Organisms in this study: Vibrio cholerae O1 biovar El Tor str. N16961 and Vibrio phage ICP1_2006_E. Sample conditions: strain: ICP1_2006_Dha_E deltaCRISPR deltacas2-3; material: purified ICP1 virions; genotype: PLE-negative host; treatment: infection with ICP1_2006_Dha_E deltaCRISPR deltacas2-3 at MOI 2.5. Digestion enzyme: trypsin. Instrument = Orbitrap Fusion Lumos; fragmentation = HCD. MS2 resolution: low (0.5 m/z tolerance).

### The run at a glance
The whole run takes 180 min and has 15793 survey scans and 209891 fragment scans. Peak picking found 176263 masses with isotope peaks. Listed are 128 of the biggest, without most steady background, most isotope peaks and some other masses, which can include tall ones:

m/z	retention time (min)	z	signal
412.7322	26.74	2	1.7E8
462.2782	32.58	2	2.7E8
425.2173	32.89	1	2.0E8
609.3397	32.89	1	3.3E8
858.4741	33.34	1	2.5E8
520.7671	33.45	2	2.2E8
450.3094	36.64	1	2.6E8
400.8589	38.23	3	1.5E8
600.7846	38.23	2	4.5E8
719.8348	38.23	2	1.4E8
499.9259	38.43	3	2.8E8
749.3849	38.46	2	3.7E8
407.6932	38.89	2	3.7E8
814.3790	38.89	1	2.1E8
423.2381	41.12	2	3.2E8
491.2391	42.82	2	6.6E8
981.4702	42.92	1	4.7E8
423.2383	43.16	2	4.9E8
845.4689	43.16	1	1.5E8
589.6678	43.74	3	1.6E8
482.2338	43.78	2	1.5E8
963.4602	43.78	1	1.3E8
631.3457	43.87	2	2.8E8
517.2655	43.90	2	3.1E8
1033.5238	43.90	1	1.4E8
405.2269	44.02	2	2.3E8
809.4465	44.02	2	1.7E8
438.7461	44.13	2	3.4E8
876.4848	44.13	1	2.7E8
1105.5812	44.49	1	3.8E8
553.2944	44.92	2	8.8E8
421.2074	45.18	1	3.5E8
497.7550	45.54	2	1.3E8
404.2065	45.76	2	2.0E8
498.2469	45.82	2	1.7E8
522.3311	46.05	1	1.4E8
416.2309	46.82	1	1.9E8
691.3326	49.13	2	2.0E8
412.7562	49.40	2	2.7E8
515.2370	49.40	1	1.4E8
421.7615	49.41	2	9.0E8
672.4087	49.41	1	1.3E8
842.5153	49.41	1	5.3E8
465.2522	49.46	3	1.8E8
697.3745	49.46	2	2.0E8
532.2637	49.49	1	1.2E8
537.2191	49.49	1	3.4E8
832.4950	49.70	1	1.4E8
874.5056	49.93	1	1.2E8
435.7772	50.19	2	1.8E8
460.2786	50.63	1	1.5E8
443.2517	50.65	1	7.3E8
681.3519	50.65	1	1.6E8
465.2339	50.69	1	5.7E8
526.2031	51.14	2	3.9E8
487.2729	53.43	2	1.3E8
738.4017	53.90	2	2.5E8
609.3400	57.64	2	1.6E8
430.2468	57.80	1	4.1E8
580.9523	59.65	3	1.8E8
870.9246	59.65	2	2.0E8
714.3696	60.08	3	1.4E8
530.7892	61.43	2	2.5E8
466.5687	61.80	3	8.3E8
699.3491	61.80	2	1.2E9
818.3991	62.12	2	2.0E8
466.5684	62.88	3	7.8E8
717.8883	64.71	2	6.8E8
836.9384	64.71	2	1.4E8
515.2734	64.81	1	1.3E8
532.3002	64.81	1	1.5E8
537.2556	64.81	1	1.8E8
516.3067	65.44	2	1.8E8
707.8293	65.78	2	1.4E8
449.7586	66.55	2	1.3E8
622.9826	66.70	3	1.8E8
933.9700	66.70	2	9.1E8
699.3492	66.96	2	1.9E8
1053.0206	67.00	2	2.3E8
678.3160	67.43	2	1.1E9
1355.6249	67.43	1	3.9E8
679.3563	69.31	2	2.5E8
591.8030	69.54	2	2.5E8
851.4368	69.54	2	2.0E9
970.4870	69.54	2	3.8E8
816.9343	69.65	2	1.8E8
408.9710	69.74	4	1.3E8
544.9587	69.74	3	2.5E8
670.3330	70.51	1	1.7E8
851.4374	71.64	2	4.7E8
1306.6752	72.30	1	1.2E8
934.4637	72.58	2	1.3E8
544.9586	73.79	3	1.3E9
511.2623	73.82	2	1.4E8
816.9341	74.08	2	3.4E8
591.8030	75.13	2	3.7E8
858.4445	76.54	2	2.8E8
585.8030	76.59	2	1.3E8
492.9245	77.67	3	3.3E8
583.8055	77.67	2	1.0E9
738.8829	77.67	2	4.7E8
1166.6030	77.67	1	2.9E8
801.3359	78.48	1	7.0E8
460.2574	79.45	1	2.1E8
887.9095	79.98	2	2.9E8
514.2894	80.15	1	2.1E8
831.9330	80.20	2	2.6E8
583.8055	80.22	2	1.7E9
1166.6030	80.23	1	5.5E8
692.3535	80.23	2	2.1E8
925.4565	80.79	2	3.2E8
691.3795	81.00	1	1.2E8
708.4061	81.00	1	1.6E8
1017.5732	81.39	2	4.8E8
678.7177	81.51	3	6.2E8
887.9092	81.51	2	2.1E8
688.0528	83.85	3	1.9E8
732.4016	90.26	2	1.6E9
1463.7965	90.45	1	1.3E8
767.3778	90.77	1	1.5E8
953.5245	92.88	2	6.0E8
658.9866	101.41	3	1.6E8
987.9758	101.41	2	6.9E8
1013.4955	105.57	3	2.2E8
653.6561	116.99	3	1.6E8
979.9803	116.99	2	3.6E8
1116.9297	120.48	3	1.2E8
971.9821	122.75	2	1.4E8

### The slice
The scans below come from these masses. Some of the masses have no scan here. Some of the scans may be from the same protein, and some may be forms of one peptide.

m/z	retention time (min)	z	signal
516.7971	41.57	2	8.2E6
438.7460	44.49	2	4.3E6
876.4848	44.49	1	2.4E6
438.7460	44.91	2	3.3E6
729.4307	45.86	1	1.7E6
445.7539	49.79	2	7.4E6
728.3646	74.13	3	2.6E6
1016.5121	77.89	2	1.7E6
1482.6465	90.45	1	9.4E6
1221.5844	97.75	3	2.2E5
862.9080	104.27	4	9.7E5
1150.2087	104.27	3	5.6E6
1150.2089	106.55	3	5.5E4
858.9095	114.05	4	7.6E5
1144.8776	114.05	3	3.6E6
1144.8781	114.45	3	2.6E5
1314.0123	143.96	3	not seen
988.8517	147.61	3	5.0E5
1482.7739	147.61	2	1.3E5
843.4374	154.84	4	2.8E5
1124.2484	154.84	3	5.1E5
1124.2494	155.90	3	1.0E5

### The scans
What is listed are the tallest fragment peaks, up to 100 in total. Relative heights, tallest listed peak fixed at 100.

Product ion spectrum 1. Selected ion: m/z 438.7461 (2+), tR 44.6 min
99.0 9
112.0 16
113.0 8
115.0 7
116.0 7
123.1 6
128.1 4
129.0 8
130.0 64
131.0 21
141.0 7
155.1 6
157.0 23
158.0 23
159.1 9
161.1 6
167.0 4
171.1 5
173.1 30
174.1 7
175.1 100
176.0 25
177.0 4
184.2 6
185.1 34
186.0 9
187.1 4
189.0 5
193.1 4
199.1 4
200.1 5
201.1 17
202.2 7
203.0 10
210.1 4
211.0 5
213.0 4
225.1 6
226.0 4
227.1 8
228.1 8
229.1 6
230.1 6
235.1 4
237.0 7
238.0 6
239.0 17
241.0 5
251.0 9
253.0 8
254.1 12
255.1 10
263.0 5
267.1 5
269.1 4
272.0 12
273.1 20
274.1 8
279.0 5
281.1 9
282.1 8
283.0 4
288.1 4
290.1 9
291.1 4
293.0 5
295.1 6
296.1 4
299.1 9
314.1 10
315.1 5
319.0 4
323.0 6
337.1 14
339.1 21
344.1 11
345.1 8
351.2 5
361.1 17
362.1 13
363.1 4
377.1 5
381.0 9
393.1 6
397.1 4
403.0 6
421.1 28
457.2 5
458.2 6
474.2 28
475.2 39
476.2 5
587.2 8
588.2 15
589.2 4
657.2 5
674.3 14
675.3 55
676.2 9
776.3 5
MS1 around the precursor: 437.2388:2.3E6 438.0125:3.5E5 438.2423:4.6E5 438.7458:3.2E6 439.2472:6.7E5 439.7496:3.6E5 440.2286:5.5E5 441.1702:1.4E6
Best hit: TTSILADR - very strong
Protein: Uncharacterized protein ORF83 (ORF83, F1D1A5, Vibrio phage ICP1)
Peak assignments: y1-H2O (157.0) | y1-NH3 (158.0) | y1 or a2 (175.1) | b2-H2O (185.1) | b2 (203.0) | b3-H2O or y2-H2O (272.0) | y2-NH3 or b3-NH3 (273.1) | y2 or b3 (290.1) | y3-NH3 (344.1) | y3 (361.1) | b4 (403.0) | y4 (474.2) | y5 or b6 (587.2) | y6 (674.3)

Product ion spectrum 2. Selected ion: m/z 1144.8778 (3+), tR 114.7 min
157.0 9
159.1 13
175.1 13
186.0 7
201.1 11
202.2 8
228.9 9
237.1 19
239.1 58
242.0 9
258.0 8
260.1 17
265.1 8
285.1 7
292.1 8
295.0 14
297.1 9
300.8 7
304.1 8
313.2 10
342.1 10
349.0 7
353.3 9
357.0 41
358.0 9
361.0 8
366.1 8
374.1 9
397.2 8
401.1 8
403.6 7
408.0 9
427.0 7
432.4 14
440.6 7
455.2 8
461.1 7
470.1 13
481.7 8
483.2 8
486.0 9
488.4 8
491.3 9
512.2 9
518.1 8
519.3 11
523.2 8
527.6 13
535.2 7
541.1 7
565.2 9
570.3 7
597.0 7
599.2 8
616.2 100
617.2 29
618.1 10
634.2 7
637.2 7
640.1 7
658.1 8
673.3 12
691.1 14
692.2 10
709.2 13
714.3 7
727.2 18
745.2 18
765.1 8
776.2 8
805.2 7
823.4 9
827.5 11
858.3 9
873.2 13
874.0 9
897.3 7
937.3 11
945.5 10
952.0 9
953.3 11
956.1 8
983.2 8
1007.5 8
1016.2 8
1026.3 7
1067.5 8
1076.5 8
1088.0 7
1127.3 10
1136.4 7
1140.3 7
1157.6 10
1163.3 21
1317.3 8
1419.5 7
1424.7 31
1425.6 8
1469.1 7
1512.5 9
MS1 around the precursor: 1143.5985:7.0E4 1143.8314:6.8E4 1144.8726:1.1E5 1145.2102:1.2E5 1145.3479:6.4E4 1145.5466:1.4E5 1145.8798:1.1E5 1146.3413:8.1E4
Best hit: TYNSGSVLSNWNGIDLAEGYQSMSIEPSGDLK - strong
Protein: Uncharacterized protein ORF83 (ORF83, F1D1A5, Vibrio phage ICP1)
Peak assignments: W immonium (159.1) | a2 (237.1) | y2-H2O (242.0) | y2 (260.1) | b2 (265.1) | y3-H2O (357.0) | y3-H2O 13C (358.0) | b3-H2O (361.0) | y5 (519.3) | b5 (523.2) | y6-NH3 (599.2) | y6 (616.2) | y6 13C (617.2) | b7 (709.2) | y7-H2O (727.2) | y7 (745.2) | y8 (858.3) | y9 (945.5) | y10 (1076.5) | y11 (1163.3)

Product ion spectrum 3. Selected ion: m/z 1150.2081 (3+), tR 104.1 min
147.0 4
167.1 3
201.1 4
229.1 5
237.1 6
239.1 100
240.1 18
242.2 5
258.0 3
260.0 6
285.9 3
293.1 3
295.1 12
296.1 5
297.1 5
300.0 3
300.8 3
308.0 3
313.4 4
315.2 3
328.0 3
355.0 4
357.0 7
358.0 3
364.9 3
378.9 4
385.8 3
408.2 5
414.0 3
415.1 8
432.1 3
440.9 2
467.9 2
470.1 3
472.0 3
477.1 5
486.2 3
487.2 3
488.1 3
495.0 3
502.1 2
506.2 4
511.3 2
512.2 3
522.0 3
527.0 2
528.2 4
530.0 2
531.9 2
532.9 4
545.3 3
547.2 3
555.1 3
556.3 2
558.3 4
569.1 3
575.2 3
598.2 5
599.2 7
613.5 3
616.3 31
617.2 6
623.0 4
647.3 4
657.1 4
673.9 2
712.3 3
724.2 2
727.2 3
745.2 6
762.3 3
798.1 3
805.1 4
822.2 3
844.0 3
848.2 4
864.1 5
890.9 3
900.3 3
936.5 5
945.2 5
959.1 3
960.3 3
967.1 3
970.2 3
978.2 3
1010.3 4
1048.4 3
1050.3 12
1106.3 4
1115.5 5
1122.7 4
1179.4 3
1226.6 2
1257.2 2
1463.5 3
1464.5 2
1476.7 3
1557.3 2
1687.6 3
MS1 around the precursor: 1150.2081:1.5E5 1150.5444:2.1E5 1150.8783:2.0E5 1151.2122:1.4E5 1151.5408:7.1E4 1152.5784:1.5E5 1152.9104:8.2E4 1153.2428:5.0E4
Compared with scan 2, the neutral mass is about 15.99 Da heavier. Shared peaks include scan 2's y6, y7 and y9. Moved by the same mass: scan 2's y11 to 1179.4.
Best hit: TYNSGSVLSNWNGIDLAEGYQSM[Oxidation]SIEPSGDLK - strong
Protein: Uncharacterized protein ORF83 (ORF83, F1D1A5, Vibrio phage ICP1)
Peak assignments: y1 (147.0) | y3-H2O (357.0) | b3 (378.9) | y4 (432.1) | y6 (616.3) | y6 13C (617.2) | y7 (745.2) | b8 (822.2) | y9 (945.2) | y18++ (978.2) | y11 (1179.4) | y27++ (1463.5)

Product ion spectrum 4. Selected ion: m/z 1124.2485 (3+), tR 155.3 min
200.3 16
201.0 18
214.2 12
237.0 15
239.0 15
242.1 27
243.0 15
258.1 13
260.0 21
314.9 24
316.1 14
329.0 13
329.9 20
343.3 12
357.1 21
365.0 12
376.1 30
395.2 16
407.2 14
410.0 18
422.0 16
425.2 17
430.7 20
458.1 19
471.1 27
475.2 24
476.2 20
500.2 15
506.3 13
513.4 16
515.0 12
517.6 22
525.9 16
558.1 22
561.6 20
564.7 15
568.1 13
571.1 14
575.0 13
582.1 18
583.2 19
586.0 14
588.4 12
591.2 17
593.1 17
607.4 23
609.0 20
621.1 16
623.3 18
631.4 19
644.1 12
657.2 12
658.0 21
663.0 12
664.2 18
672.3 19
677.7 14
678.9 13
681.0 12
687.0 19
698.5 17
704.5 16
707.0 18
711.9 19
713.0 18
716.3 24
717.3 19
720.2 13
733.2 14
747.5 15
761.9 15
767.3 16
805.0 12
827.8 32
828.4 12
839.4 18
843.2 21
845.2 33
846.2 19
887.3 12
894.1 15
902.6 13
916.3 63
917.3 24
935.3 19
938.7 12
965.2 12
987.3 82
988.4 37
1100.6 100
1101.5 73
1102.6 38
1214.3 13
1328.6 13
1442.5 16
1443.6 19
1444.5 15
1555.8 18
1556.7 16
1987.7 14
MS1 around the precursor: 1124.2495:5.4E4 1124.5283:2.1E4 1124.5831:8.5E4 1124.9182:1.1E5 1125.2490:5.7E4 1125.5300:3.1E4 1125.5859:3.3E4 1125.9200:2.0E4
Best hit: SATFSVTYDQTATTVELLDNIIAAEQIVNSR - very strong
Protein: Uncharacterized protein ORF83 (ORF83, F1D1A5, Vibrio phage ICP1)
Peak assignments: b3-H2O (242.1) | b3 (260.0) | y3 (376.1) | b4 (407.2) | y4 (475.2) | y5 (588.4) | b6 (593.1) | y11++ (607.4) | y6 (716.3) | y7 (845.2) | y7 13C (846.2) | y8 (916.3) | y8 13C (917.3) | b18++ (965.2) | y9 (987.3) | y9 13C (988.4) | y10 (1100.6) | y10 13C (1101.5) | b25++ (1328.6) | y13 (1442.5) | y14 (1555.8) | y14 13C (1556.7)

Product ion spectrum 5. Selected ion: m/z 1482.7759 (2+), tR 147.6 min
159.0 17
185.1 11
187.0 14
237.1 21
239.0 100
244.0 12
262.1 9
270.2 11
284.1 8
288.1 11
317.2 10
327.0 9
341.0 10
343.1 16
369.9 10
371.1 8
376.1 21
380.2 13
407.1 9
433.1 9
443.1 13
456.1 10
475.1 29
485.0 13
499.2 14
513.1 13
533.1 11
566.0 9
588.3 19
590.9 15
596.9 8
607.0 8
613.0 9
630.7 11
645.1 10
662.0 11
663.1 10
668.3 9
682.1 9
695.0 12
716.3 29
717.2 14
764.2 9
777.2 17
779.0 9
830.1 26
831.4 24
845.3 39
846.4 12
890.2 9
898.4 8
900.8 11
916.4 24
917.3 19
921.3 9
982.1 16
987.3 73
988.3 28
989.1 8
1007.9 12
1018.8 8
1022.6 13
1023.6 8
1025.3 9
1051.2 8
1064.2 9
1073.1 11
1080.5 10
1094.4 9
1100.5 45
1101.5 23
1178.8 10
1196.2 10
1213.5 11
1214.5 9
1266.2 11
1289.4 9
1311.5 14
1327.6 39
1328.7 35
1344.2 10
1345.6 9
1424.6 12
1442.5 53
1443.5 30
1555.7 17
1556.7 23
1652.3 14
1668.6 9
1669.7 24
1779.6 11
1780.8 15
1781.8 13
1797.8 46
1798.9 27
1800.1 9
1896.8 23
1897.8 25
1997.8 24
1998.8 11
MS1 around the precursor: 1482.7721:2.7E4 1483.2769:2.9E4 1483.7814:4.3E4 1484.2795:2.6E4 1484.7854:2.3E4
Relative to scan 4, this peptide measures about 406.19 Da lighter. Recurring here: that scan's y5, y6, y7, y8, y9, y10, y13 and y14. Shifted by that mass: that scan's b6 to 187.0 (b2 here).
Best hit: SVTYDQTATTVELLDNIIAAEQIVNSR - very strong
Protein: Uncharacterized protein ORF83 (ORF83, F1D1A5, Vibrio phage ICP1)
Peak assignments: a2 (159.0) | b2 (187.0) | y2-H2O (244.0) | y2 (262.1) | b3 (288.1) | y3 (376.1) | b4-H2O (433.1) | y4 (475.1) | b5 (566.0) | y5 (588.3) | y6 (716.3) | y6 13C (717.2) | b7-H2O (777.2) | y7 (845.3) | y7 13C (846.4) | y8-H2O (898.4) | y8 (916.4) | y9 (987.3) | y9 13C (988.3) | b10-NH3 (1051.2) | y10 (1100.5) | y10 13C (1101.5) | y11 (1213.5) | y11 13C (1214.5) | y12 (1327.6) | y12 13C (1328.7) | y13-H2O (1424.6) | y13 (1442.5) | y13 13C (1443.5) | y14 (1555.7) | y15 (1668.6) | y16-NH3 (1780.8) | y16-NH3 13C (1781.8) | y16 (1797.8) | y16 13C (1798.9) | y17 (1896.8) | y17 13C (1897.8) | y18 (1997.8) | y18 13C (1998.8)

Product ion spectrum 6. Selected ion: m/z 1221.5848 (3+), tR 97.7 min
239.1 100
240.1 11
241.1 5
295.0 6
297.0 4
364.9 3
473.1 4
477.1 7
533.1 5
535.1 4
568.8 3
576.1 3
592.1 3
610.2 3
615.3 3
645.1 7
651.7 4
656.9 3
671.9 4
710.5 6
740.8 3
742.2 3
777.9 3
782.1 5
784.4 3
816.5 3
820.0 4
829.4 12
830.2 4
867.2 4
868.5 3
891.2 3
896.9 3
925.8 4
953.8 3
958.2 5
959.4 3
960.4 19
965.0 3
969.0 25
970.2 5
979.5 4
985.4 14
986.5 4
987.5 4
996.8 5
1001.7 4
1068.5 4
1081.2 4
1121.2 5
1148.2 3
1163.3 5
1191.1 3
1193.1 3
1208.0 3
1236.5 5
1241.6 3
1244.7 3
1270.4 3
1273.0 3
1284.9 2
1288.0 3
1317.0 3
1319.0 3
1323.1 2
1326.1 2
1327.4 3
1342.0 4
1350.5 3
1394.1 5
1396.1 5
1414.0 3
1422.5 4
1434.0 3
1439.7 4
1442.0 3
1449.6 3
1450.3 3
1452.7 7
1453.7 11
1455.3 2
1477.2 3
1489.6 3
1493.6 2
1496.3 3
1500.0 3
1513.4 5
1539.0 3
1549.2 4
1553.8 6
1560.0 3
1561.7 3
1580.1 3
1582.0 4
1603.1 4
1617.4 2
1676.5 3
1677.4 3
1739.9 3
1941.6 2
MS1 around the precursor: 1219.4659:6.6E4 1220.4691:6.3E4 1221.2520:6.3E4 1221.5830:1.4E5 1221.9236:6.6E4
Best hit: not identified

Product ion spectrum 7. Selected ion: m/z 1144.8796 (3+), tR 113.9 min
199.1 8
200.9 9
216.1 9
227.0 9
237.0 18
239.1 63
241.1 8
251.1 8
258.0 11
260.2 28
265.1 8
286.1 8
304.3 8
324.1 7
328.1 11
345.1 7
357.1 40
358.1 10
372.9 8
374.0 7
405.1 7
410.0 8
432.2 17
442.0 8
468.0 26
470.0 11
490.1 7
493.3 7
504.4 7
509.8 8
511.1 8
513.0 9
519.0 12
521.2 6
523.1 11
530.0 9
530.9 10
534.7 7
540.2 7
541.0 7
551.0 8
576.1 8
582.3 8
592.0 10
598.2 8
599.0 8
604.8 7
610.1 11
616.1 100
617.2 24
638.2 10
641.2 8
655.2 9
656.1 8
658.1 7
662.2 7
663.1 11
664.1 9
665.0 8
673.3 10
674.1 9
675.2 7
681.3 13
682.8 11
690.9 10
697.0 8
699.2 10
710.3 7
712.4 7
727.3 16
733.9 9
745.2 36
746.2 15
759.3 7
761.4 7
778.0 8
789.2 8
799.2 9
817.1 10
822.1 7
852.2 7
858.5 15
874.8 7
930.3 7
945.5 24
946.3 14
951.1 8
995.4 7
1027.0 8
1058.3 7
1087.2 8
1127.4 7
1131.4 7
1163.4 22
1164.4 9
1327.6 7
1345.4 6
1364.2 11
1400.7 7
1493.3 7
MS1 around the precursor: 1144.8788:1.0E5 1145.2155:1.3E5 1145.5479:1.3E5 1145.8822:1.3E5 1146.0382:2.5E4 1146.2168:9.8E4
The same precursor as scan 2. The peaks in common include scan 2's b5, y2, y5, y6, y7, y8, y9 and y11.
Best hit: TYNSGSVLSNWNGIDLAEGYQSMSIEPSGDLK - strong
Protein: Uncharacterized protein ORF83 (ORF83, F1D1A5, Vibrio phage ICP1)
Peak assignments: a2 (237.0) | y2 (260.2) | b2 (265.1) | y3-H2O (357.1) | y3-H2O 13C (358.1) | y4 (432.2) | y5 (519.0) | b5 (523.1) | y11++ or a6 (582.3) | y6-H2O (598.2) | b6 (610.1) | y6 (616.1) | y6 13C (617.2) | a7 (681.3) | y7-H2O (727.3) | y7 (745.2) | y7 13C (746.2) | b8 (822.1) | y8 (858.5) | y9 (945.5) | y9 13C (946.3) | a10 (995.4) | y19++ (1027.0) | y10-H2O (1058.3) | y11 (1163.4) | y11 13C (1164.4)

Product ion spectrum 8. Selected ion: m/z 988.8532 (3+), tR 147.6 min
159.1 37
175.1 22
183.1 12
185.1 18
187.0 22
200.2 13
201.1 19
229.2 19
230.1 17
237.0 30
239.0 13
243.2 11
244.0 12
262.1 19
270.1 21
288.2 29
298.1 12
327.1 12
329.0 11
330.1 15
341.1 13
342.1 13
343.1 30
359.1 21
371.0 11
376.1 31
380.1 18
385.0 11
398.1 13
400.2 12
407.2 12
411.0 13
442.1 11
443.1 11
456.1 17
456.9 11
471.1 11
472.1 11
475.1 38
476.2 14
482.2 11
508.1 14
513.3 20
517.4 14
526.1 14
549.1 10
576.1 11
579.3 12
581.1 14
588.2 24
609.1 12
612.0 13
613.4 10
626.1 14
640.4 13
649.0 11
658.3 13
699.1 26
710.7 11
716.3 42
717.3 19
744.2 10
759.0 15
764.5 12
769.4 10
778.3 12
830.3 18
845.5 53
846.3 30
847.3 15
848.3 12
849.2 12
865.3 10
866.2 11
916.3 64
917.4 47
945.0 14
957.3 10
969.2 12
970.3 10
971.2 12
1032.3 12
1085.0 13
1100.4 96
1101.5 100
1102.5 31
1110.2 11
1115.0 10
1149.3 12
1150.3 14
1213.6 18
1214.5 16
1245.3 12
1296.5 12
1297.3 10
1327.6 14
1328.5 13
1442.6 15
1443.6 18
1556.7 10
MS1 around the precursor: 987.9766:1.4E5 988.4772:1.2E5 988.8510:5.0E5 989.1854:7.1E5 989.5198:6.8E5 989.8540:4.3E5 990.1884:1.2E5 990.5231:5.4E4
The same neutral mass as scan 5, in a different charge state and at about the same time. Recurring here: scan 5's y5, y6, y7, y8, y10, y11, y12 and y13.
Best hit: SVTYDQTATTVELLDNIIAAEQIVNSR - very strong
Protein: Uncharacterized protein ORF83 (ORF83, F1D1A5, Vibrio phage ICP1)
Peak assignments: a2 (159.1) | y1 (175.1) | b2 (187.0) | y2-H2O (244.0) | y2 (262.1) | b3-H2O (270.1) | b3 (288.2) | y3-NH3 or y6++ (359.1) | y3 (376.1) | y4 (475.1) | y4 13C (476.2) | y5 (588.2) | y6 (716.3) | y6 13C (717.3) | y14++ or b7-NH3 (778.3) | y7 (845.5) | y7 13C (846.3) | b8 (866.2) | y8 (916.3) | y8 13C (917.4) | y10 (1100.4) | y11 (1213.6) | y11 13C (1214.5) | b12 (1296.5) | b12 13C (1297.3) | y12 (1327.6) | y12 13C (1328.5) | y13 (1442.6)

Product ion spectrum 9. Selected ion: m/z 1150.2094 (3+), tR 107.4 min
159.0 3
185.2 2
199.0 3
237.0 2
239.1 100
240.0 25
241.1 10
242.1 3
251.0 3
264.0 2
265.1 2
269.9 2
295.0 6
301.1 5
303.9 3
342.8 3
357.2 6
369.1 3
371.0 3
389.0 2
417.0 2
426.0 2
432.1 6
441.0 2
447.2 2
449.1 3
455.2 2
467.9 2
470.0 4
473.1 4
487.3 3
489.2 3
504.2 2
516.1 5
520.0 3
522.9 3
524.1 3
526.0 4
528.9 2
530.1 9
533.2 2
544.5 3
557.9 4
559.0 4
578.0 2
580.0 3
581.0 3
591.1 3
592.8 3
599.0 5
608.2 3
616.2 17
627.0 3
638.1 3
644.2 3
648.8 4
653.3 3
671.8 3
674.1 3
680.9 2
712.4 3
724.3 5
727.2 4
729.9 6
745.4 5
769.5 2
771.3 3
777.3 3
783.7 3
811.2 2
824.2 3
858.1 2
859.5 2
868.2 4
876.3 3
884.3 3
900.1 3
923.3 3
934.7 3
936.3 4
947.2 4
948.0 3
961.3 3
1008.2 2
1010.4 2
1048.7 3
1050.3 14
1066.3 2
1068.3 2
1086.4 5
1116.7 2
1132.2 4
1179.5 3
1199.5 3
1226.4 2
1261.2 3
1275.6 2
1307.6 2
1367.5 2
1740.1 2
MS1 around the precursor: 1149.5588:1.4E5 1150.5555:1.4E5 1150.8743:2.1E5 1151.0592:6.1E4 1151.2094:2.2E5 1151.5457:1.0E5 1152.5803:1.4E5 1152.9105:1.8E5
The same precursor as scan 3, but 3 min later. Shared peaks include that scan's y4, y6, y7 and y11.
Best hit: TYNSGSVLSNWNGIDLAEGYQSM[Oxidation]SIEPSGDLK - strong
Protein: Uncharacterized protein ORF83 (ORF83, F1D1A5, Vibrio phage ICP1)
Peak assignments: W immonium (159.0) | a2 (237.0) | y4 (432.1) | b4-NH3 (449.1) | y6 (616.2) | y7 (745.4) | y11 (1179.5) | y12 (1307.6)

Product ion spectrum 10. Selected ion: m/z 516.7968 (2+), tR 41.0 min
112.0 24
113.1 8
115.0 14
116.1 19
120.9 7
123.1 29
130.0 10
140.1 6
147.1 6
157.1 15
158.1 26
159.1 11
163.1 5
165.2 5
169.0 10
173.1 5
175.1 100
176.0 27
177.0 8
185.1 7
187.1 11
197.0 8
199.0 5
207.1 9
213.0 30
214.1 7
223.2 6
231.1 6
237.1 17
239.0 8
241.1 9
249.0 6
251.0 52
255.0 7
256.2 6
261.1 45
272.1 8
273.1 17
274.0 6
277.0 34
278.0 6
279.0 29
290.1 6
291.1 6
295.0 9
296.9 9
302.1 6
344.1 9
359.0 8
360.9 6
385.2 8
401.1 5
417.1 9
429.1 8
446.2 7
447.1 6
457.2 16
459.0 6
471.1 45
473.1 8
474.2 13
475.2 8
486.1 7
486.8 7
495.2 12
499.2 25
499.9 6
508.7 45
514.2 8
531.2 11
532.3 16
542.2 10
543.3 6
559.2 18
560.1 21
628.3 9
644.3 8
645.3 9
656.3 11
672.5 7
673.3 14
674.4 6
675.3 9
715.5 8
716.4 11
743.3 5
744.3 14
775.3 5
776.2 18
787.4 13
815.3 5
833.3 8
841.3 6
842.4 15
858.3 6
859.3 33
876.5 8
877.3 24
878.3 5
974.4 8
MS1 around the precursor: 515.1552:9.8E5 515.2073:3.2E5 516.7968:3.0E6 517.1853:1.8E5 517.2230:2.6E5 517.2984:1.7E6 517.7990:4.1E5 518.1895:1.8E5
Best hit: RTTSILADR - very strong
Protein: Uncharacterized protein ORF83 (ORF83, F1D1A5, Vibrio phage ICP1)
Peak assignments: y1-H2O (157.1) | y1-NH3 (158.1) | y1 (175.1) | b2-NH3 (241.1) | y2-H2O (272.1) | y2-NH3 (273.1) | y2 (290.1) | y3-NH3 (344.1) | b4-NH3 (429.1) | b4 (446.2) | y4 (474.2) | precursor-NH3++ (508.7) | b5 (559.2) | b6 (672.5) | a7 (715.5) | b7 (743.3) | y8 (876.5)

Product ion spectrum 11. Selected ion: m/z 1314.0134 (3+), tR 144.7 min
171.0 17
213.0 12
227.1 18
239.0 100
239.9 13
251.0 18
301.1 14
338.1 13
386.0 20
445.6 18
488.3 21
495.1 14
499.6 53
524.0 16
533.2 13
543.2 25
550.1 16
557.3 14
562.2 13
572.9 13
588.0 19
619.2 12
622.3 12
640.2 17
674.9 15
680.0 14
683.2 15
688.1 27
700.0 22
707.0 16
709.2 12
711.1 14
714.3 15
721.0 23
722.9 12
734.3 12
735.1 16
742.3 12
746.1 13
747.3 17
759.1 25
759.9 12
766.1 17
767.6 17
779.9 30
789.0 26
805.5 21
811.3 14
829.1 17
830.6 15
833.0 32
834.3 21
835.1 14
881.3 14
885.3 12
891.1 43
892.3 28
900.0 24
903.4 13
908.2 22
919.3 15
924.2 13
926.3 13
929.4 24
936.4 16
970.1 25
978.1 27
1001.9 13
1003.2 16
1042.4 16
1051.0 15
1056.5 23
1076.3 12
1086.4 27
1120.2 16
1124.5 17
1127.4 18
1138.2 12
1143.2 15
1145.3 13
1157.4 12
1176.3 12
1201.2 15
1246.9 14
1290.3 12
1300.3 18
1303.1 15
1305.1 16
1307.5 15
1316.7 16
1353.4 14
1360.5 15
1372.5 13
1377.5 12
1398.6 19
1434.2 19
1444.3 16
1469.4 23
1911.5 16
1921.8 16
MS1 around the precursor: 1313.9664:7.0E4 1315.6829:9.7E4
Best hit: VAIPYSGQIIFNDPLGSTGSFVALNASLQSGVGESWEK picked at isotope +1 - weak
Protein: Uncharacterized protein ORF83 (ORF83, F1D1A5, Vibrio phage ICP1), if the peptide is right
Peak assignments: b2 (171.0) | b7 (688.1) | y6 (735.1) | y8 (891.1) | b9 (929.4) | y9 (978.1) | b10 (1042.4) | y22++ (1127.4) | precursor-H2O+++ (1307.5) | b27++ or y13-NH3 (1360.5) | y13 (1377.5) | y18 (1921.8)

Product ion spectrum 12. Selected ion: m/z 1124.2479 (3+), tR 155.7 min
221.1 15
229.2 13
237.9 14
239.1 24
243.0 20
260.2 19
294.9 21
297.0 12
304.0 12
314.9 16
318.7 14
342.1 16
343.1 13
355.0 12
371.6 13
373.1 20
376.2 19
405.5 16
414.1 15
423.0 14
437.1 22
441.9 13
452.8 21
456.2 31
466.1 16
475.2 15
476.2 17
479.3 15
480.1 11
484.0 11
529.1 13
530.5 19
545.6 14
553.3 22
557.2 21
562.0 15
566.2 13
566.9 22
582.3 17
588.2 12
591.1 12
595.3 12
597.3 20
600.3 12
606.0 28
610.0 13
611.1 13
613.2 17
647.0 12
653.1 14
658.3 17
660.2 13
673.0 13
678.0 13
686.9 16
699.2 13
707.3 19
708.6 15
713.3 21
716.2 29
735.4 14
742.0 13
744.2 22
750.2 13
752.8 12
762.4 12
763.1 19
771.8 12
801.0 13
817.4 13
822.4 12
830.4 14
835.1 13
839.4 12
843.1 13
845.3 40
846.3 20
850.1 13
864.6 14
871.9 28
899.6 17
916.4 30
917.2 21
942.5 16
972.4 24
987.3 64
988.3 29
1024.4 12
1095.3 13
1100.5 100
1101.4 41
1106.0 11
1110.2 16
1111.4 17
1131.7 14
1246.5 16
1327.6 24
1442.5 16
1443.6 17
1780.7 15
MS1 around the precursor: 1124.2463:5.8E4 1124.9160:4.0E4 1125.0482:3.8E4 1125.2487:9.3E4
The same precursor as scan 4 and at about the same time. Shared peaks include that scan's y4, y5, y6, y7, y8, y9, y10 and y13.
Best hit: SATFSVTYDQTATTVELLDNIIAAEQIVNSR - strong
Protein: Uncharacterized protein ORF83 (ORF83, F1D1A5, Vibrio phage ICP1)
Peak assignments: y3 (376.2) | y7++ (423.0) | a5 (466.1) | y4 (475.2) | y5 (588.2) | y6-NH3 (699.2) | y6 (716.2) | y15++ (835.1) | y7 (845.3) | y7 13C (846.3) | y16++ or b17-H2O++ (899.6) | y8 (916.4) | b9 (972.4) | y9 (987.3) | y9 13C (988.3) | y10 (1100.5) | y10 13C (1101.4) | y12 (1327.6) | y13 (1442.5) | y13 13C (1443.6)

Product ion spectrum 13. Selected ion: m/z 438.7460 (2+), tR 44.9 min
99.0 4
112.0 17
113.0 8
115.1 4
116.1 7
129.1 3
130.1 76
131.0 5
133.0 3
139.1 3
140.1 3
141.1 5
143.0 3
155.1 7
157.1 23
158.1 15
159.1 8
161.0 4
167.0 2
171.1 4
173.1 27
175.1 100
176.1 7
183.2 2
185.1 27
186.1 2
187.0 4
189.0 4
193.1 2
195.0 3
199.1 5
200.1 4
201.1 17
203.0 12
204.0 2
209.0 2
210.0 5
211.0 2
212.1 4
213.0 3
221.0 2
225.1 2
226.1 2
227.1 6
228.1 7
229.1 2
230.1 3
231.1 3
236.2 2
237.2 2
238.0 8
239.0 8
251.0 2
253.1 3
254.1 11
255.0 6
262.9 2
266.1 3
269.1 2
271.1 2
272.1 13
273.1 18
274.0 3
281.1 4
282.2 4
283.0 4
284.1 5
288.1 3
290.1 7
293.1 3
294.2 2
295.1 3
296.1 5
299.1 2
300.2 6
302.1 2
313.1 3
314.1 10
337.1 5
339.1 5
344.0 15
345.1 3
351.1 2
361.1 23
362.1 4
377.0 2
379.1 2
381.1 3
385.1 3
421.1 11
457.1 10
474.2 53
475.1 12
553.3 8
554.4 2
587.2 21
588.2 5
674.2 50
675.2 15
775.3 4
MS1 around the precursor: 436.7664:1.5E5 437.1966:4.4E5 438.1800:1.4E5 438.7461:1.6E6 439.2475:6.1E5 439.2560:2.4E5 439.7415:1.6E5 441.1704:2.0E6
The same precursor as scan 1 and at about the same time. Shared peaks include scan 1's b2, y3, y4 and y6.
Best hit: TTSILADR - very strong
Protein: Uncharacterized protein ORF83 (ORF83, F1D1A5, Vibrio phage ICP1)
Peak assignments: y1-H2O (157.1) | y1 or a2 (175.1) | b2-H2O (185.1) | b2 (203.0) | y4++ (238.0) | b3-H2O or y2-H2O (272.1) | y2-NH3 or b3-NH3 (273.1) | y3-NH3 (344.0) | y3 (361.1) | y3 13C (362.1) | b4-H2O (385.1) | y4-NH3 (457.1) | y4 (474.2) | y4 13C (475.1) | y5 or b6 (587.2) | y6 (674.2) | y6 13C (675.2) | y7 (775.3)

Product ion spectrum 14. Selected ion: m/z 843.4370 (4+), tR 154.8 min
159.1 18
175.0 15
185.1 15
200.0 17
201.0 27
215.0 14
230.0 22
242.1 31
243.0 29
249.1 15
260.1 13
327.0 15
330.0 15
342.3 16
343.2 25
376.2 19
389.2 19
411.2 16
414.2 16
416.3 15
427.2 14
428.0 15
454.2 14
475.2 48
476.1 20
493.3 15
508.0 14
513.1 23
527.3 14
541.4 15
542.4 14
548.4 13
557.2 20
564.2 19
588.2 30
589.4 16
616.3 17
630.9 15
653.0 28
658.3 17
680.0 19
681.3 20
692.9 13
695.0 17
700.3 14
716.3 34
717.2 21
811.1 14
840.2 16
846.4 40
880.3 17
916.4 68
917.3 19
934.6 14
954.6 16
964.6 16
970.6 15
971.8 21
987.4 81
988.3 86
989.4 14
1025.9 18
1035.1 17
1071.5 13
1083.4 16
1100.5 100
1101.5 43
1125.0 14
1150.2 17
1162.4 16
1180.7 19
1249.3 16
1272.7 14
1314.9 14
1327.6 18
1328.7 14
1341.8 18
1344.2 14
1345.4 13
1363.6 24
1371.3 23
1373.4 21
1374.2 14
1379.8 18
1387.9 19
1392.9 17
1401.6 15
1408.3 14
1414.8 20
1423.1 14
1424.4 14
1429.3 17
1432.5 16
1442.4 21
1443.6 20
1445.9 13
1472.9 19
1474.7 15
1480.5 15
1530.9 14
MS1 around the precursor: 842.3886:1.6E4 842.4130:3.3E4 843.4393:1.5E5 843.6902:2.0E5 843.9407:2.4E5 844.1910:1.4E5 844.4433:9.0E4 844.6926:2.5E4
Same neutral mass as scan 12, in a different charge state. The peaks in common include scan 12's y3, y4, y5, y6, y8, y9, y10 and y12.
Best hit: SATFSVTYDQTATTVELLDNIIAAEQIVNSR - very strong
Protein: Uncharacterized protein ORF83 (ORF83, F1D1A5, Vibrio phage ICP1)
Peak assignments: b2 (159.1) | y1 (175.0) | b3-H2O (242.1) | b3 (260.1) | y3 (376.2) | y4 (475.2) | y5 (588.2) | y6 (716.3) | y8 (916.4) | y8 13C (917.3) | y9 (987.4) | y10-NH3 or b10-NH3 (1083.4) | y10 (1100.5) | y10 13C (1101.5) | y12 (1327.6) | y12 13C (1328.7) | b13 (1373.4) | b14 (1474.7)

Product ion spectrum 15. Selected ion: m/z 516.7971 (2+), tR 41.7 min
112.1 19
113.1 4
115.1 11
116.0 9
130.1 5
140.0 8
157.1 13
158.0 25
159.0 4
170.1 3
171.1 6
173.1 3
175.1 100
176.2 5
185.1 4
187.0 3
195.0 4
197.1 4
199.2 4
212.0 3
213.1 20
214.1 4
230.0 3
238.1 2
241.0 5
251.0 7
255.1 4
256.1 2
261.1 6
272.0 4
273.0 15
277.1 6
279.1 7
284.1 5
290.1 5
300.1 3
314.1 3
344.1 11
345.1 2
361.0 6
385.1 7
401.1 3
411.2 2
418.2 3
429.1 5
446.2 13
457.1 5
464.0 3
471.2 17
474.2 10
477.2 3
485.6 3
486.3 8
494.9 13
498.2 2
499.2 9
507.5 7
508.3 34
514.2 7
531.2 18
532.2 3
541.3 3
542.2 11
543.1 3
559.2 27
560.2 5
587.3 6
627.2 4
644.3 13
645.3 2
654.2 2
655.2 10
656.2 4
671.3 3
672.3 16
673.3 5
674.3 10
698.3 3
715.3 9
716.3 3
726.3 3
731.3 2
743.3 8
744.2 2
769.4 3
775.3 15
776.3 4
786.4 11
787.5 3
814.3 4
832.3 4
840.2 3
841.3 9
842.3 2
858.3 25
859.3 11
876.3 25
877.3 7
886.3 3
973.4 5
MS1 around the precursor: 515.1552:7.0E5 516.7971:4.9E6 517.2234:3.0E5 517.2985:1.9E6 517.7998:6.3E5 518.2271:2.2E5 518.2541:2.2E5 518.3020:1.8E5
The same precursor as scan 10. Shared peaks include that scan's b4, b5, b6, b7, y1, y2, y4 and y8.
Best hit: RTTSILADR - very strong
Protein: Uncharacterized protein ORF83 (ORF83, F1D1A5, Vibrio phage ICP1)
Peak assignments: y1-H2O (157.1) | y1-NH3 (158.0) | y1 (175.1) | a2 (230.0) | b2-NH3 (241.0) | y2-H2O (272.0) | y2-NH3 (273.0) | y2 (290.1) | y3-NH3 (344.1) | y3 (361.0) | a4 (418.2) | b4-NH3 (429.1) | b4 (446.2) | y4-NH3 (457.1) | y4 (474.2) | a5 (531.2) | b5-H2O (541.3) | b5-NH3 (542.2) | b5-NH3 13C (543.1) | b5 (559.2) | b5 13C (560.2) | y5 (587.3) | a6 (644.3) | b6-NH3 (655.2) | b6 (672.3) | b6 13C (673.3) | y6 (674.3) | a7 (715.3) | b7-NH3 (726.3) | b7 (743.3) | b7 13C (744.2) | y7 (775.3) | y7 13C (776.3) | b8-NH3 (841.3) | b8-NH3 13C (842.3) | b8 (858.3) | b8 13C (859.3) | y8 (876.3) | y8 13C (877.3)

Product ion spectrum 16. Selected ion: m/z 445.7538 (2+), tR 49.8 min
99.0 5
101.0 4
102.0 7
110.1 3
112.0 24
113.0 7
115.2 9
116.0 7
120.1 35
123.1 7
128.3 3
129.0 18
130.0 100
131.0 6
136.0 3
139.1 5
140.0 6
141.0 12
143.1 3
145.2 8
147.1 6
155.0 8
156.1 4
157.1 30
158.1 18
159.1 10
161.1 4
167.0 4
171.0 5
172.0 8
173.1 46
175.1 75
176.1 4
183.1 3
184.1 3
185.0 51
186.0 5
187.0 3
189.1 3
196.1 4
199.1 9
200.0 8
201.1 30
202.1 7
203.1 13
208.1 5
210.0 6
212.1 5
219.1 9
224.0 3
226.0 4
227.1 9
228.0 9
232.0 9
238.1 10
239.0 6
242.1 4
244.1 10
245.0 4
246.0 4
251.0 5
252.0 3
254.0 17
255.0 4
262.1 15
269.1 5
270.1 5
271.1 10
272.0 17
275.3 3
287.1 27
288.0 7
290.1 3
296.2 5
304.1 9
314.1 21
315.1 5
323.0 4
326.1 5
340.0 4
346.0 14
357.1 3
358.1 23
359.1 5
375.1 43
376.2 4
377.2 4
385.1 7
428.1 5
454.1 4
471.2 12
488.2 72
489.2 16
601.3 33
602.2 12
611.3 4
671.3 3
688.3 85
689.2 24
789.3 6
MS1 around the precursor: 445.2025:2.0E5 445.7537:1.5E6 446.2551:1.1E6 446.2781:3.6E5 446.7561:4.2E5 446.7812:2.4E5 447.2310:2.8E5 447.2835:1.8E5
Best hit: no reliable match

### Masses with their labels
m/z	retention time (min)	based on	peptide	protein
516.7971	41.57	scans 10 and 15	RTTSILADR	ORF83
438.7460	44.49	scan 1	TTSILADR	ORF83
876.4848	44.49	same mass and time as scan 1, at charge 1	TTSILADR	ORF83
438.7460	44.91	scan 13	TTSILADR	ORF83
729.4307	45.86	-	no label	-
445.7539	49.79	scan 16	no label	-
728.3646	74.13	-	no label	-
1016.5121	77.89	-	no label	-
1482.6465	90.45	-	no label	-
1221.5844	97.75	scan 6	no label	-
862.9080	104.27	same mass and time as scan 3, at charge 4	TYNSGSVLSNWNGIDLAEGYQSM[Oxidation]SIEPSGDLK	ORF83
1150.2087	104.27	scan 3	TYNSGSVLSNWNGIDLAEGYQSM[Oxidation]SIEPSGDLK	ORF83
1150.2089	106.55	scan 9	TYNSGSVLSNWNGIDLAEGYQSM[Oxidation]SIEPSGDLK	ORF83
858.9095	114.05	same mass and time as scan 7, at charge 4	TYNSGSVLSNWNGIDLAEGYQSMSIEPSGDLK	ORF83
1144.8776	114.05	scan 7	TYNSGSVLSNWNGIDLAEGYQSMSIEPSGDLK	ORF83
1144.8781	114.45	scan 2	TYNSGSVLSNWNGIDLAEGYQSMSIEPSGDLK	ORF83
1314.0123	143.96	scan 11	VAIPYSGQIIFNDPLGSTGSFVALNASLQSGVGESWEK picked at isotope +1 (only a guess)	ORF83, if the peptide is right
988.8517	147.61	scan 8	SVTYDQTATTVELLDNIIAAEQIVNSR	ORF83
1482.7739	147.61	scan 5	SVTYDQTATTVELLDNIIAAEQIVNSR	ORF83
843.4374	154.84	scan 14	SATFSVTYDQTATTVELLDNIIAAEQIVNSR	ORF83
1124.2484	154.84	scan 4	SATFSVTYDQTATTVELLDNIIAAEQIVNSR	ORF83
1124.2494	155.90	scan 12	SATFSVTYDQTATTVELLDNIIAAEQIVNSR	ORF83

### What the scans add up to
- Scans 1, 2, 3, 4, 5, 7, 8, 9, 10, 12, 13, 14 and 15: 5 peptides of Uncharacterized protein ORF83 (ORF83, F1D1A5, Vibrio phage ICP1). These scans cover residues 4-35 and 45-84 of its 153 residues. Scan 11 may belong here too.